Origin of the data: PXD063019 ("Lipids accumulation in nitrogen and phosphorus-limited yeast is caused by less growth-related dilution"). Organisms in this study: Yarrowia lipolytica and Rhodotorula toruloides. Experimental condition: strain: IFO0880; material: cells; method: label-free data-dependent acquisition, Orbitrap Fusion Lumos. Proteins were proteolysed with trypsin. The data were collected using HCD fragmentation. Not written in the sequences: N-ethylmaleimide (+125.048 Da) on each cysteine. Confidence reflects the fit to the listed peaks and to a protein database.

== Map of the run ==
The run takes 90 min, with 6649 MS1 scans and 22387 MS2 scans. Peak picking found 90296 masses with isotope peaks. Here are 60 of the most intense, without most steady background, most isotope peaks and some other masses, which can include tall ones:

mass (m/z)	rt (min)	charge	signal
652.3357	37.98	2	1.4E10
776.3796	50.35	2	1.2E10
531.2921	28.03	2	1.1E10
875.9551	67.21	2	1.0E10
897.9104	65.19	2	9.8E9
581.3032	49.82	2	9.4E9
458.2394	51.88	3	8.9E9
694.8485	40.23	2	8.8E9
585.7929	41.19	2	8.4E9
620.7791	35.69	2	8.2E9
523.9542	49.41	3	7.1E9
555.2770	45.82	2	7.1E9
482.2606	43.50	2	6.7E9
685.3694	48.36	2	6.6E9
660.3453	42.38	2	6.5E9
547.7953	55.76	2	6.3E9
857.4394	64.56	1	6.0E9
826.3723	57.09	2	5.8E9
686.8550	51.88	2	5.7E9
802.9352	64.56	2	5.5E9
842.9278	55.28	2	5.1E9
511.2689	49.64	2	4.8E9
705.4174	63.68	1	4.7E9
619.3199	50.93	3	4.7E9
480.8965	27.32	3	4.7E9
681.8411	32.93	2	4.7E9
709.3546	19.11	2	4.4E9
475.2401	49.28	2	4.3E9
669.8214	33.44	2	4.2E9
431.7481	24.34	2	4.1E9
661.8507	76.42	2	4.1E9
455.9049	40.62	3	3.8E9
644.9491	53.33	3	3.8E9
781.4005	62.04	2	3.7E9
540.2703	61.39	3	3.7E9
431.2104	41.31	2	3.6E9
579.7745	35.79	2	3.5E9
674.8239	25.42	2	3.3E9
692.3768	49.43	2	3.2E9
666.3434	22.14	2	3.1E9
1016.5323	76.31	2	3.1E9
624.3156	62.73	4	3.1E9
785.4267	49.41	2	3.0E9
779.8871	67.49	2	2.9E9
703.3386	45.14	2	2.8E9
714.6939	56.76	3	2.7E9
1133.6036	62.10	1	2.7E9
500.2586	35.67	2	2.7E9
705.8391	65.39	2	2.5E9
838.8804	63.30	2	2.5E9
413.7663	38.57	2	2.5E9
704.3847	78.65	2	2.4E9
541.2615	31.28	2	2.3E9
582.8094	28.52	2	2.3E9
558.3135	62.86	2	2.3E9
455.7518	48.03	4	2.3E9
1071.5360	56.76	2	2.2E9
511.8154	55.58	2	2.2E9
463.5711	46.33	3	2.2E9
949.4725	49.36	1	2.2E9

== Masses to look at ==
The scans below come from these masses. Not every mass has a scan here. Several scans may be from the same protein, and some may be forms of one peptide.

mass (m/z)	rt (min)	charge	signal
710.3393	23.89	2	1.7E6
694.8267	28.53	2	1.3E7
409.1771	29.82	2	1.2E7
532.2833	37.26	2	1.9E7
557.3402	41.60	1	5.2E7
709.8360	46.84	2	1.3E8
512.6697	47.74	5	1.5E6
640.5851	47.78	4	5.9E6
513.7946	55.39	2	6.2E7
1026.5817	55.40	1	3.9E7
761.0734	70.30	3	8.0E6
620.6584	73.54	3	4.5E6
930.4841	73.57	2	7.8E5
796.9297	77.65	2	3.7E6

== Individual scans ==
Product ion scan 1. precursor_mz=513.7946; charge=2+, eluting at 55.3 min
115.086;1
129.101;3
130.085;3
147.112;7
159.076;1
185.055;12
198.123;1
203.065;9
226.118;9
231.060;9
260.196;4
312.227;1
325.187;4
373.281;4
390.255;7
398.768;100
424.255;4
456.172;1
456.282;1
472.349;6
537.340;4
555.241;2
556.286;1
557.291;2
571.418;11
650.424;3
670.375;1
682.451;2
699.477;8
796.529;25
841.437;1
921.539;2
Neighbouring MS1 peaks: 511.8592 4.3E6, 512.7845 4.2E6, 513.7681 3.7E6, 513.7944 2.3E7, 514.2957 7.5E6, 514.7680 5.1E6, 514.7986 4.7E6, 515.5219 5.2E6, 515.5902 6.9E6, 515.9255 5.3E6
Plausible peptides:
1) DDPQVVLLK (0.99)
Matched peaks: y1-H2O at 129.101 | y1-NH3 at 130.085 | y1 at 147.112 | internal PQ-CO at 198.123 | a2 at 203.065 | internal PQ at 226.118 | b2 at 231.060 | y2 at 260.196 | internal VVL at 312.227 | internal PQV at 325.187 | y3 at 373.281 | y7-NH3²⁺ at 390.255 | y7²⁺ at 398.768 | internal PQVV at 424.255 | b4 at 456.172 | y8²⁺ at 456.282 | y4 at 472.349 | internal PQVVL at 537.340 | b5 at 555.241 | y5 at 571.418 | internal PQVVLL at 650.424 | y6-NH3 at 682.451 | y6 at 699.477 | y7 at 796.529

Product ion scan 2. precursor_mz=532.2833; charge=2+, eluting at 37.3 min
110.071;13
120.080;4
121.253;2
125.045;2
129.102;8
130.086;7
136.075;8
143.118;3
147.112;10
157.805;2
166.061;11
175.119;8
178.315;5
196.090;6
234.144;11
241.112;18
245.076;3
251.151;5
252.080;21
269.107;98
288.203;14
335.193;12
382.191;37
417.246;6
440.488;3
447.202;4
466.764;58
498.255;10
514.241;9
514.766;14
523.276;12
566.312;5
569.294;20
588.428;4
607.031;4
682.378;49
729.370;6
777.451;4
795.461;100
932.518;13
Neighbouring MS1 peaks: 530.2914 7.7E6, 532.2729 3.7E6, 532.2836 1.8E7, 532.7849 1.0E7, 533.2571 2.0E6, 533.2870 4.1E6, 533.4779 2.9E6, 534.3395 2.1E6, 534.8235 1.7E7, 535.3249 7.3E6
Plausible peptides:
1) MHLIAYTSK (0.99)
Matched peaks: imm. H at 110.071 | y1-H2O at 129.102 | y1-NH3 at 130.086 | imm. Y at 136.075 | y1 at 147.112 | y2 at 234.144 | a2 at 241.112 | internal HL at 251.151 | b2 at 269.107 | y3 at 335.193 | b3 at 382.191 | y8²⁺ at 466.764 | y4 at 498.255 | parent-H2O²⁺ at 523.276 | b5 at 566.312 | y5 at 569.294 | y6 at 682.378 | b6 at 729.370 | y7-H2O at 777.451 | y7 at 795.461 | y8 at 932.518

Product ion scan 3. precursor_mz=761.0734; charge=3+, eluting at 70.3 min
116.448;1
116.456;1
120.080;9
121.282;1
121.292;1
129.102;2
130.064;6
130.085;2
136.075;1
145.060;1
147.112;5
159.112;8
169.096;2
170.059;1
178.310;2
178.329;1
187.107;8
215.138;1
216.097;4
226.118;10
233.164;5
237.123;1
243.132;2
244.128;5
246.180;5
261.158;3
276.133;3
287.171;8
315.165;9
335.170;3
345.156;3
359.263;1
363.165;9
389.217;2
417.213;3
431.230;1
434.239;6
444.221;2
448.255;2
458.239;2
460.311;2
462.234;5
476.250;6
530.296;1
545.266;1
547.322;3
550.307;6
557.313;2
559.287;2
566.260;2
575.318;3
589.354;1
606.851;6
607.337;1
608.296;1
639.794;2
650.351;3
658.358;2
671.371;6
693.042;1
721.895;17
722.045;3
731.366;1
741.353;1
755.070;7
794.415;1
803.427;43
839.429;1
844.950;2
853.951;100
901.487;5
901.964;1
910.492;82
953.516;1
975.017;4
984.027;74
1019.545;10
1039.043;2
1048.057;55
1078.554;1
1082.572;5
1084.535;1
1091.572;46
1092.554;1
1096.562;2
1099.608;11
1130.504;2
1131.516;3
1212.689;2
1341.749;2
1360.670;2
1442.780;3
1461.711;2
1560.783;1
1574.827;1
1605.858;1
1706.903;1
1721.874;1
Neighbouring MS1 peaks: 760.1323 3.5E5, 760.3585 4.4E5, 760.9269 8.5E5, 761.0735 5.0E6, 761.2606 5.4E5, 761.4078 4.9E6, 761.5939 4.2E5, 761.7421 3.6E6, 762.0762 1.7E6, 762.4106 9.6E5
Plausible peptides:
1) VSGAFLTYTEIPARGEETLVK (0.99)
Matched peaks: imm. F at 120.080 | y1-H2O at 129.102 | y1-NH3 at 130.085 | imm. Y at 136.075 | internal SG at 145.060 | y1 at 147.112 | a2 at 159.112 | b2-H2O at 169.096 | b2 at 187.107 | internal LT at 215.138 | internal SGA at 216.097 | b3-H2O at 226.118 | internal FL-CO at 233.164 | internal EI at 243.132 | b3 at 244.128 | y2 at 246.180 | internal FL at 261.158 | internal GAF at 276.133 | a4 at 287.171 | b4 at 315.165 | y3 at 359.263 | internal SGAF at 363.165 | internal GAFL at 389.217 | a5 at 434.239 | b5-H2O at 444.221 | y4 at 460.311 | b5 at 462.234 | a6 at 547.322 | y10²⁺ at 550.307 | b6-H2O at 557.313 | b6 at 575.318 | y5 at 589.354 | y11²⁺ at 606.851 | b7-H2O at 658.358 | y12²⁺ at 671.371 | y13²⁺ at 721.895 | parent-H2O³⁺ at 755.070 | y14-H2O²⁺ at 794.415 | y14²⁺ at 803.427 | b8 at 839.429 | y15-H2O²⁺ at 844.950 | y15²⁺ at 853.951 | y16-H2O²⁺ at 901.487 | y16²⁺ at 910.492 | y17-H2O²⁺ at 975.017 | y17²⁺ at 984.027 | y18²⁺ at 1019.545 | y19-H2O²⁺ at 1039.043 | y19²⁺ at 1048.057 | y10-NH3 at 1082.572 | y20²⁺ at 1091.572 | y10 at 1099.608 | y11 at 1212.689 | y13 at 1442.780 | y14 at 1605.858 | y15 at 1706.903

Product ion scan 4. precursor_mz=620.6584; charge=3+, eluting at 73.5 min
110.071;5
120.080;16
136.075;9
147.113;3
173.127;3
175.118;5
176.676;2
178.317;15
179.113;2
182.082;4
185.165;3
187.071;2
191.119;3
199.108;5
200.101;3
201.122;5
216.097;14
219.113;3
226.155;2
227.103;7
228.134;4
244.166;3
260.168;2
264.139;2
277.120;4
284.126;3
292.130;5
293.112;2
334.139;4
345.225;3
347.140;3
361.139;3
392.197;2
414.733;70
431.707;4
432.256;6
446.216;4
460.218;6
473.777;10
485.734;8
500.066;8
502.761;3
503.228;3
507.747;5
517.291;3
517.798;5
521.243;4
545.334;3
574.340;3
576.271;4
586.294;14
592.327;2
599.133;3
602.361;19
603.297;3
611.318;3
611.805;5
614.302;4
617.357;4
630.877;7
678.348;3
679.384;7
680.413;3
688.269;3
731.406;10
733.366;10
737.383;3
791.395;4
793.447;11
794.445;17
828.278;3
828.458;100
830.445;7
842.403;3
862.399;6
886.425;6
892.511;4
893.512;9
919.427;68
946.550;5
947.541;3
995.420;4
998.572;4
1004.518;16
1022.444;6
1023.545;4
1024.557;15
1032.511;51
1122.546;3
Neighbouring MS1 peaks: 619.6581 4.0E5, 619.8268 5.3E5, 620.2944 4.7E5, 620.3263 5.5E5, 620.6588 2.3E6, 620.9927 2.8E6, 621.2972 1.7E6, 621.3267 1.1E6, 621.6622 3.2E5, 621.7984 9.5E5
Plausible peptides:
1) RDQSVFEGLPEGLSLGR (0.99)
Matched peaks: imm. F at 120.080 | internal LS-CO at 173.127 | y1 at 175.118 | internal EG at 187.071 | internal PE-CO at 199.108 | internal LS at 201.122 | internal QS at 216.097 | internal PE at 227.103 | internal FE at 277.120 | internal PEG at 284.126 | internal FEG at 334.139 | y3 at 345.225 | y8²⁺ at 414.733 | b7²⁺ at 431.707 | y4 at 432.256 | b8²⁺ at 460.218 | y5 at 545.334 | b5 at 586.294 | y6 at 602.361 | y7 at 731.406 | b6 at 733.366 | y8 at 828.458 | b7 at 862.399 | b8 at 919.427 | y10 at 998.572 | a9 at 1004.518 | b9 at 1032.511

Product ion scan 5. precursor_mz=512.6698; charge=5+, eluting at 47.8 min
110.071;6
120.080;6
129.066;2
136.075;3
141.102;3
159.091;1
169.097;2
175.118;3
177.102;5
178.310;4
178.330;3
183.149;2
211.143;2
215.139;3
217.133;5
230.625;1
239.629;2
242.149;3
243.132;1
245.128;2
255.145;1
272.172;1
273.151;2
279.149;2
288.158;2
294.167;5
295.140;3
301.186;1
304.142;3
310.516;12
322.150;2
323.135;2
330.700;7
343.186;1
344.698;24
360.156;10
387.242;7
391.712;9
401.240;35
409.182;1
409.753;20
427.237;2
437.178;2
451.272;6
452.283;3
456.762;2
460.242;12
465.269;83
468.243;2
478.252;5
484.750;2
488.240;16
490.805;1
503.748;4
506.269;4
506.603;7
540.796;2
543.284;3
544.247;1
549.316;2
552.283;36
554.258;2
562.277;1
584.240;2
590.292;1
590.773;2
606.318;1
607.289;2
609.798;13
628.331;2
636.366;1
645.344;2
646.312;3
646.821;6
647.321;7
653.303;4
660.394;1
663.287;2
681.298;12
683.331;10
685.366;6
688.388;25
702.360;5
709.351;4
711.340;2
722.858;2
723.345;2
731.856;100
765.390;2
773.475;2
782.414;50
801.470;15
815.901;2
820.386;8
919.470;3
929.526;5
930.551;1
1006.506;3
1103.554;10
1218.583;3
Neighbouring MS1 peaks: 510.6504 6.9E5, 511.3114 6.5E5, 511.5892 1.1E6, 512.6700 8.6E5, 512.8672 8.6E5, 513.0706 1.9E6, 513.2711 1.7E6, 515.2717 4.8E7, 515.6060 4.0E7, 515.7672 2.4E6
Plausible peptides:
1) RHPSPLLQPAPFDPSHPPQTSPR (0.99)
Matched peaks: imm. H at 110.071 | imm. F at 120.080 | internal PA-CO at 141.102 | internal PA at 169.097 | y1 at 175.118 | internal PL-CO at 183.149 | internal PL at 211.143 | internal PF-CO at 217.133 | b4-H2O²⁺ at 230.625 | b4²⁺ at 239.629 | internal LQ at 242.149 | internal PF at 245.128 | y2-NH3 at 255.145 | y2 at 272.172 | b5-H2O²⁺ at 279.149 | b5²⁺ at 288.158 | b2 at 294.167 | internal HPS-H2O at 304.142 | b8³⁺ at 310.516 | internal HPS at 322.150 | y6²⁺ at 343.186 | b6²⁺ at 344.698 | internal PFD at 360.156 | y7²⁺ at 391.712 | b7²⁺ at 401.240 | internal DPSH at 437.178 | internal PLLQ at 452.283 | b8-NH3²⁺ at 456.762 | y8²⁺ at 460.242 | b8²⁺ at 465.269 | b4 at 478.252 | y13³⁺ at 488.240 | b10-NH3²⁺ at 540.796 | y10-H2O²⁺ at 543.284 | b10²⁺ at 549.316 | y10²⁺ at 552.283 | y11²⁺ at 609.798 | a6 at 660.394 | internal PFDPSH at 681.298 | y12²⁺ at 683.331 | y6 at 685.366 | b6 at 688.388 | y13-H2O²⁺ at 722.858 | y13-NH3²⁺ at 723.345 | y13²⁺ at 731.856 | y7-NH3 at 765.390 | a7 at 773.475 | y7 at 782.414 | b7 at 801.470 | y15²⁺ at 815.901 | y8 at 919.470 | b8 at 929.526 | y9 at 1006.506 | y10 at 1103.554 | y11 at 1218.583

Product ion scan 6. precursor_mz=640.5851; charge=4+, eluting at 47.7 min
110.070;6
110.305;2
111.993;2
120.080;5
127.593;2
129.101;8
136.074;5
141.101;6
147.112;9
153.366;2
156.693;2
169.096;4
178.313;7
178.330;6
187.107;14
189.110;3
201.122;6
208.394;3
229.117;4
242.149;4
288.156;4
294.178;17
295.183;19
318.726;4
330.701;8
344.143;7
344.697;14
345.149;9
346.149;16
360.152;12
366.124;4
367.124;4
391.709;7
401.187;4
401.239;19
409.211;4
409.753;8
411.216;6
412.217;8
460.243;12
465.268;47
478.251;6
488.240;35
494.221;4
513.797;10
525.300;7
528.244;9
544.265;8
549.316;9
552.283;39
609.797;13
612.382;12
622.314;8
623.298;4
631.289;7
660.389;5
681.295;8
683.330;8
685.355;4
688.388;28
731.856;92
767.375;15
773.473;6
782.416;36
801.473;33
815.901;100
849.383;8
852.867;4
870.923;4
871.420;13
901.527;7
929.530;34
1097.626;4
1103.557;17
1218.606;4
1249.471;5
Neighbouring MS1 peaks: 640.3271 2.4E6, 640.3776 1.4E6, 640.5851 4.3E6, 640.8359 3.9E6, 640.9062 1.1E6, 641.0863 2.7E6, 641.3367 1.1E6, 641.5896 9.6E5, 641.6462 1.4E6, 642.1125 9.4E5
The same neutral mass as scan 5, at another charge and at about the same time. The peaks in common include scan 5's y7²⁺, y10, y10²⁺, y11²⁺, y12²⁺, y13²⁺, y13³⁺ and y15²⁺.
Plausible peptides:
1) RHPSPLLQPAPFDPSHPPQTSPR (0.99)
Matched peaks: imm. H at 110.070 | imm. F at 120.080 | internal PA-CO at 141.101 | internal PA at 169.096 | b3-H2O²⁺ at 187.107 | internal LQ at 242.149 | b5²⁺ at 288.156 | b6²⁺ at 344.697 | internal PFD at 360.152 | y7²⁺ at 391.709 | b7²⁺ at 401.239 | b8²⁺ at 465.268 | b4 at 478.251 | y13³⁺ at 488.240 | b9²⁺ at 513.797 | internal PAPFD at 528.244 | y15³⁺ at 544.265 | b10²⁺ at 549.316 | y10²⁺ at 552.283 | y11²⁺ at 609.797 | a6 at 660.389 | internal PFDPSH at 681.295 | y12²⁺ at 683.330 | y6 at 685.355 | b6 at 688.388 | y13²⁺ at 731.856 | y14²⁺ at 767.375 | a7 at 773.473 | y7 at 782.416 | b7 at 801.473 | y15²⁺ at 815.901 | y16-H2O²⁺ at 870.923 | y16-NH3²⁺ at 871.420 | b8 at 929.530 | b10 at 1097.626 | y10 at 1103.557

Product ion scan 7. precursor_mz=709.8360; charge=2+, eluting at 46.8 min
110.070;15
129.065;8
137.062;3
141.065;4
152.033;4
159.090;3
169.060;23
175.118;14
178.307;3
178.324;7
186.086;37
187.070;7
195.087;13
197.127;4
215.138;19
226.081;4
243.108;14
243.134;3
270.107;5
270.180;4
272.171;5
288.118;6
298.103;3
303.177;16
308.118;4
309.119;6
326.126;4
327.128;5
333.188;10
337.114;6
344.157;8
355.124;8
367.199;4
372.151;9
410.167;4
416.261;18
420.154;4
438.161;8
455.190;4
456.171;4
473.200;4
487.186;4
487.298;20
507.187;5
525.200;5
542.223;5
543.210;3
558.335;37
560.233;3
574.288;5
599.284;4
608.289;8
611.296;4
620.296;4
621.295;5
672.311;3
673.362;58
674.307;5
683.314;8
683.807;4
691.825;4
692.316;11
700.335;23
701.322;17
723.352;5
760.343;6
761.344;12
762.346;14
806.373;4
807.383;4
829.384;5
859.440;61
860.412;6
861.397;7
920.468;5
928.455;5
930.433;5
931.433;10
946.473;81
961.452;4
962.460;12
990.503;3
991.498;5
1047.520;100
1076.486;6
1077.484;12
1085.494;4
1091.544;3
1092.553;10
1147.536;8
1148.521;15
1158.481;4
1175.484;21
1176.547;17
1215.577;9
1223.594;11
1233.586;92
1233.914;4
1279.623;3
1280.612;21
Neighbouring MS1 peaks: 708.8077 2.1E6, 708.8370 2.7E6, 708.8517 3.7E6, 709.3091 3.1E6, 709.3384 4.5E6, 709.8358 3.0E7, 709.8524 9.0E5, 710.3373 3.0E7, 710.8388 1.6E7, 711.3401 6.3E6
Plausible peptides:
1) GQGETSWDAALQR (0.99)
Matched peaks: imm. W at 159.090 | b2-NH3 at 169.060 | y1 at 175.118 | b2 at 186.086 | internal GE at 187.070 | b3-NH3 at 226.081 | b3 at 243.108 | internal GET-H2O at 270.107 | internal GET at 288.118 | y2 at 303.177 | a4 at 344.157 | b4-NH3 at 355.124 | b4 at 372.151 | y3 at 416.261 | b5-H2O at 455.190 | b5-NH3 at 456.171 | b5 at 473.200 | y4 at 487.298 | b6-H2O at 542.223 | y5 at 558.335 | b6 at 560.233 | y11-H2O²⁺ at 608.289 | y6 at 673.362 | parent-NH3²⁺ at 701.322 | y7 at 859.440 | y8-H2O at 928.455 | y8 at 946.473 | y9 at 1047.520 | y11-H2O at 1215.577 | y11 at 1233.586

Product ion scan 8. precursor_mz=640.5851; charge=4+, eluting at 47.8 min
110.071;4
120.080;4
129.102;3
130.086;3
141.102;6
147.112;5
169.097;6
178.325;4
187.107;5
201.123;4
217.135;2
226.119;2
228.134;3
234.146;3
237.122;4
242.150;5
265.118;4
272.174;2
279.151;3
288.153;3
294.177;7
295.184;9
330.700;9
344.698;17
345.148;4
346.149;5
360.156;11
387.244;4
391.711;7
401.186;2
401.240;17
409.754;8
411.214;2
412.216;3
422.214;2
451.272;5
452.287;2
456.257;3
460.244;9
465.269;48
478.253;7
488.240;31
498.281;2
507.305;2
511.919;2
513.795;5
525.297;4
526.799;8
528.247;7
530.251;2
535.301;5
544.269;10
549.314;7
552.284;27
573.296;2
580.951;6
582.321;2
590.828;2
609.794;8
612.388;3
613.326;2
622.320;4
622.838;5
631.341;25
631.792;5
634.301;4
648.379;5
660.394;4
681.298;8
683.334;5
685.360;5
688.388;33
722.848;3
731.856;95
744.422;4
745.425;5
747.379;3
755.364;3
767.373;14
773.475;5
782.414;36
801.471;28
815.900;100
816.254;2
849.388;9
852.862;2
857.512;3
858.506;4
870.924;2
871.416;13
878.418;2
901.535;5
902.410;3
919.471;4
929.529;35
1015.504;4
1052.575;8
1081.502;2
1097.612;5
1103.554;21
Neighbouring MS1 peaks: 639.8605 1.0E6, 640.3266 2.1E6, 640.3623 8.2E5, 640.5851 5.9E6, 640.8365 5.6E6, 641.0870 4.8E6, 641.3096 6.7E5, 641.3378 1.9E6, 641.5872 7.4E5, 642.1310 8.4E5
Same precursor as scan 6 and at about the same time. The peaks in common include that scan's y10²⁺, y11²⁺, y12²⁺, y13²⁺, y13³⁺, y14²⁺, y15²⁺ and y15³⁺.
Plausible peptides:
1) RHPSPLLQPAPFDPSHPPQTSPR (0.99)
Matched peaks: imm. H at 110.071 | imm. F at 120.080 | internal PA-CO at 141.102 | internal PA at 169.097 | b3-H2O²⁺ at 187.107 | internal QP at 226.119 | internal LQ at 242.150 | y2 at 272.174 | b5-H2O²⁺ at 279.151 | b5²⁺ at 288.153 | b6²⁺ at 344.698 | internal PFD at 360.156 | y7²⁺ at 391.711 | b7²⁺ at 401.240 | internal PLLQ at 452.287 | b8²⁺ at 465.269 | b4 at 478.253 | y13³⁺ at 488.240 | y14³⁺ at 511.919 | b9²⁺ at 513.795 | internal PAPFD at 528.247 | y15³⁺ at 544.269 | b10²⁺ at 549.314 | y10²⁺ at 552.284 | y11²⁺ at 609.794 | a6 at 660.394 | internal PFDPSH at 681.298 | y12²⁺ at 683.334 | y6 at 685.360 | b6 at 688.388 | y13-H2O²⁺ at 722.848 | y13²⁺ at 731.856 | y14²⁺ at 767.373 | a7 at 773.475 | y7 at 782.414 | b7 at 801.471 | y15²⁺ at 815.900 | y16-H2O²⁺ at 870.924 | y16-NH3²⁺ at 871.416 | a8 at 901.535 | y8 at 919.471 | b8 at 929.529 | b10 at 1097.612 | y10 at 1103.554

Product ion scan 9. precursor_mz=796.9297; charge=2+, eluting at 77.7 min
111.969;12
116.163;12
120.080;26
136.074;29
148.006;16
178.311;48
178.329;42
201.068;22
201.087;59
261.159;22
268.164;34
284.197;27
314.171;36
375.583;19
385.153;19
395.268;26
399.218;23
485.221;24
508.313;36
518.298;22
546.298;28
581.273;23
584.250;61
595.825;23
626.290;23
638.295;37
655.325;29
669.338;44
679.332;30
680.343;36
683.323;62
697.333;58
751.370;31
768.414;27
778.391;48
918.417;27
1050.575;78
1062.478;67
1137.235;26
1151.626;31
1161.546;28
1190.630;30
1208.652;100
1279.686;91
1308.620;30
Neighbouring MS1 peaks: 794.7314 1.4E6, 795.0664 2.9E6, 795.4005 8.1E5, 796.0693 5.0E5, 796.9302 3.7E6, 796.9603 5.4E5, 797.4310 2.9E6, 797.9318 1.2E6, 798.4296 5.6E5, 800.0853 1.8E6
Plausible peptides:
1) EAIAGTGGTDLVTFLK (0.90)
Matched peaks: imm. F at 120.080 | b2 at 201.087 | b3 at 314.171 | y4 at 508.313 | y12-H2O²⁺ at 595.825 | y10 at 1050.575 | y11 at 1151.626 | y12-H2O at 1190.630 | y12 at 1208.652 | y13 at 1279.686

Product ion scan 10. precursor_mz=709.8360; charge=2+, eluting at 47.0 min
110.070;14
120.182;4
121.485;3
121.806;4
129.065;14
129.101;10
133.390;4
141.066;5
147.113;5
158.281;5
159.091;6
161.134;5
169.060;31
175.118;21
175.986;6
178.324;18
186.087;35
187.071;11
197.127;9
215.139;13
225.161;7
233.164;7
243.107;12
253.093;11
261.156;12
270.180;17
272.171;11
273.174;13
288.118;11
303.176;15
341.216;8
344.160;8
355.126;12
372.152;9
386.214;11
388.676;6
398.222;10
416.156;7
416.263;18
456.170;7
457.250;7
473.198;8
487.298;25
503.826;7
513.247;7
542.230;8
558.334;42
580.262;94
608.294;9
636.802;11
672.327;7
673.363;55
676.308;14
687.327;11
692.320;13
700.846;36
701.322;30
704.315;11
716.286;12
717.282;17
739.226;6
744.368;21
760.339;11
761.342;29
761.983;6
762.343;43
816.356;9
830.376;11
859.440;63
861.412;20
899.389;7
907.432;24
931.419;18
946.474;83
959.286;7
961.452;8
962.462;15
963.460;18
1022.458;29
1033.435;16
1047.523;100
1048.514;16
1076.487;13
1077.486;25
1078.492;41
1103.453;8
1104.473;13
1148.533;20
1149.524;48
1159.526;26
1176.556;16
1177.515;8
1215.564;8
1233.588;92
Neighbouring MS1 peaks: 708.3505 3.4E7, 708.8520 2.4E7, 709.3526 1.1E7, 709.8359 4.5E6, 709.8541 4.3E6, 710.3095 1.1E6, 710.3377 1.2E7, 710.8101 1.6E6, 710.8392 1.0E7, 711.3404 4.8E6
The same precursor as scan 7 and at about the same time. Recurring here: that scan's y3, y4, y5, y6, y7, y8, y9 and y11.
Plausible peptides:
1) GQGETSWDAALQR (0.99)
Matched peaks: imm. W at 159.091 | b2-NH3 at 169.060 | y1 at 175.118 | b2 at 186.087 | internal GE at 187.071 | b3 at 243.107 | internal GET at 288.118 | y2 at 303.176 | b4-NH3 at 355.126 | b4 at 372.152 | y3 at 416.263 | b5-NH3 at 456.170 | b5 at 473.198 | y4 at 487.298 | y5 at 558.334 | y11-H2O²⁺ at 608.294 | y12-H2O²⁺ at 672.327 | y6 at 673.363 | parent-NH3²⁺ at 701.322 | y7 at 859.440 | y8 at 946.474 | y9 at 1047.523 | y10-NH3 at 1159.526 | y10 at 1176.556 | y11-H2O at 1215.564 | y11 at 1233.588

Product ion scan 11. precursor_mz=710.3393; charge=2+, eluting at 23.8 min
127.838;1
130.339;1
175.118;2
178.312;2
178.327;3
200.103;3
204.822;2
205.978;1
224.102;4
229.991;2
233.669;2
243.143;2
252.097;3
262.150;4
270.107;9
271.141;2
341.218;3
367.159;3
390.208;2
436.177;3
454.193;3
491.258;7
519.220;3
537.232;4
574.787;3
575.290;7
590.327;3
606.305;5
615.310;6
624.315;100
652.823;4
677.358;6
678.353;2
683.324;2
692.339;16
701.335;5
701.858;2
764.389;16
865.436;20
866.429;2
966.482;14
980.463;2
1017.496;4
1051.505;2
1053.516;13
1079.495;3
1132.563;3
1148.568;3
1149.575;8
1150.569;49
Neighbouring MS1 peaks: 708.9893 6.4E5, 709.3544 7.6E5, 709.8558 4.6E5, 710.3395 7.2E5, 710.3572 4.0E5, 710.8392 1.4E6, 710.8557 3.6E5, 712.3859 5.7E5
Plausible peptides:
1) DGPPSTTSSVTQSR (0.99)
Matched peaks: y1 at 175.118 | b3-H2O at 252.097 | y2 at 262.150 | b3 at 270.107 | b4 at 367.159 | y3 at 390.208 | b5-H2O at 436.177 | b5 at 454.193 | y4 at 491.258 | b6-H2O at 537.232 | y5 at 590.327 | y12-H2O²⁺ at 615.310 | y12²⁺ at 624.315 | y13²⁺ at 652.823 | y6 at 677.358 | parent-H2O²⁺ at 701.335 | y7 at 764.389 | y8 at 865.436 | y9 at 966.482 | y10 at 1053.516 | y11-H2O at 1132.563 | y11 at 1150.569

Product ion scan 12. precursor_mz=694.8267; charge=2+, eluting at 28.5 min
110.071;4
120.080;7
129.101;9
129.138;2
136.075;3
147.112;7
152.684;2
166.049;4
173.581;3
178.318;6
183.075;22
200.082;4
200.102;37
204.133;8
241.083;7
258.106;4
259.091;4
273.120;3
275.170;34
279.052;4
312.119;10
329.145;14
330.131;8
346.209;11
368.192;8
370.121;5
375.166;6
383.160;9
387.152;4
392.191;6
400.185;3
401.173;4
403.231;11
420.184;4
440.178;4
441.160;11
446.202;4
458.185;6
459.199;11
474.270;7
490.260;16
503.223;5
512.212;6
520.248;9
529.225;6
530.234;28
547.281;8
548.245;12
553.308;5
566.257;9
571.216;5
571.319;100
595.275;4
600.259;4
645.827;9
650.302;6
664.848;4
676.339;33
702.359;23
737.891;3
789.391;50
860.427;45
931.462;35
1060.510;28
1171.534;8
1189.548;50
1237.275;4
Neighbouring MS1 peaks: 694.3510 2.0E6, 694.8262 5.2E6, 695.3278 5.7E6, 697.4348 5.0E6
Plausible peptides:
1) AQEEAASMPGGGVGK (0.99)
Matched peaks: y1-H2O at 129.101 | y1 at 147.112 | b2-NH3 at 183.075 | b2 at 200.102 | y2 at 204.133 | internal EE-H2O at 241.083 | internal QE at 258.106 | internal EE at 259.091 | b3-NH3 at 312.119 | b3 at 329.145 | internal EEA at 330.131 | internal PGGGV at 368.192 | internal QEE at 387.152 | b4-H2O at 440.178 | b4-NH3 at 441.160 | b4 at 458.185 | y6 at 474.270 | b5 at 529.225 | y7 at 571.319 | y13²⁺ at 595.275 | b6 at 600.259 | y14-H2O²⁺ at 650.302 | y8 at 702.359 | y9 at 789.391 | y10 at 860.427 | y11 at 931.462 | y12 at 1060.510 | y13-H2O at 1171.534 | y13 at 1189.548

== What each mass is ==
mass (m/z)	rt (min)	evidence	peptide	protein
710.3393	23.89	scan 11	DGPPSTTSSVTQSR	Gti1/Pac2 family-domain containing protein (A0A2T0A038)
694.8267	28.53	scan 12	AQEEAASMPGGGVGK	BY PROTMAP: gi|472586105|gb|EMS23647.1| indoleamine 2,3-dioxygenase [Rhodosporidium toruloides NP11] gi|647395490|emb|CDR36942.1| RHTO0S02e08856g1_1 [Rhodosporidium toruloides] (A0A0K3CFJ4)
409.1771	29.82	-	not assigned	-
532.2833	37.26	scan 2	MHLIAYTSK	Gti1/Pac2 family-domain containing protein (A0A2T0A038)
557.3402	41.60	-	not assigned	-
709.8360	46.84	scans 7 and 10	GQGETSWDAALQR	DUF952 domain protein (A0A0K3CCK0)
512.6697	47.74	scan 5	RHPSPLLQPAPFDPSHPPQTSPR	Gti1/Pac2 family-domain containing protein (A0A2T0A038)
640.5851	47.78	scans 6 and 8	RHPSPLLQPAPFDPSHPPQTSPR	Gti1/Pac2 family-domain containing protein (A0A2T0A038)
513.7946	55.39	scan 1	DDPQVVLLK	DUF952 domain protein (A0A0K3CCK0)
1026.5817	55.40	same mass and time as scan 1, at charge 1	DDPQVVLLK	DUF952 domain protein (A0A0K3CCK0)
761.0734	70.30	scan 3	VSGAFLTYTEIPARGEETLVK	Gti1/Pac2 family-domain containing protein (A0A2T0A038)
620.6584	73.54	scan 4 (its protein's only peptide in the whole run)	RDQSVFEGLPEGLSLGR	BY PROTMAP: gi|342321383|gb|EGU13317.1| putative Serine/threonine-protein kinase [Rhodotorula glutinis ATCC 204091] (A0A0K3C8U6) (rests on one peptide)
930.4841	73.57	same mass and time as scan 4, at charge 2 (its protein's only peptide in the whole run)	RDQSVFEGLPEGLSLGR	BY PROTMAP: gi|342321383|gb|EGU13317.1| putative Serine/threonine-protein kinase [Rhodotorula glutinis ATCC 204091] (A0A0K3C8U6) (rests on one peptide)
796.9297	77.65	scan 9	EAIAGTGGTDLVTFLK	BY PROTMAP: gi|472586105|gb|EMS23647.1| indoleamine 2,3-dioxygenase [Rhodosporidium toruloides NP11] gi|647395490|emb|CDR36942.1| RHTO0S02e08856g1_1 [Rhodosporidium toruloides] (A0A0K3CFJ4)

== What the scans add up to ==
- Scans 1, 7 and 10: 2 peptides of DUF952 domain protein (FGENESH: predicted gene_6.267, A0A0K3CCK0). These scans cover residues 69-77 and 121-133 of its 142 residues.
- Scans 2, 3, 5, 6, 8 and 11: 4 peptides of Gti1/Pac2 family-domain containing protein (AAT19DRAFT_10209, A0A2T0A038). These scans cover residues 74-94, 107-115, 255-277 and 288-301 of its 399 residues.
- Scans 9 and 12: 2 peptides of BY PROTMAP: gi|472586105|gb|EMS23647.1| indoleamine 2,3-dioxygenase [Rhodosporidium toruloides NP11] gi|647395490|emb|CDR36942.1| RHTO0S02e08856g1_1 [Rhodosporidium toruloides] (FGENESH: predicted gene_8.205, A0A0K3CFJ4). These scans cover residues 106-120 and 539-554 of its 568 residues.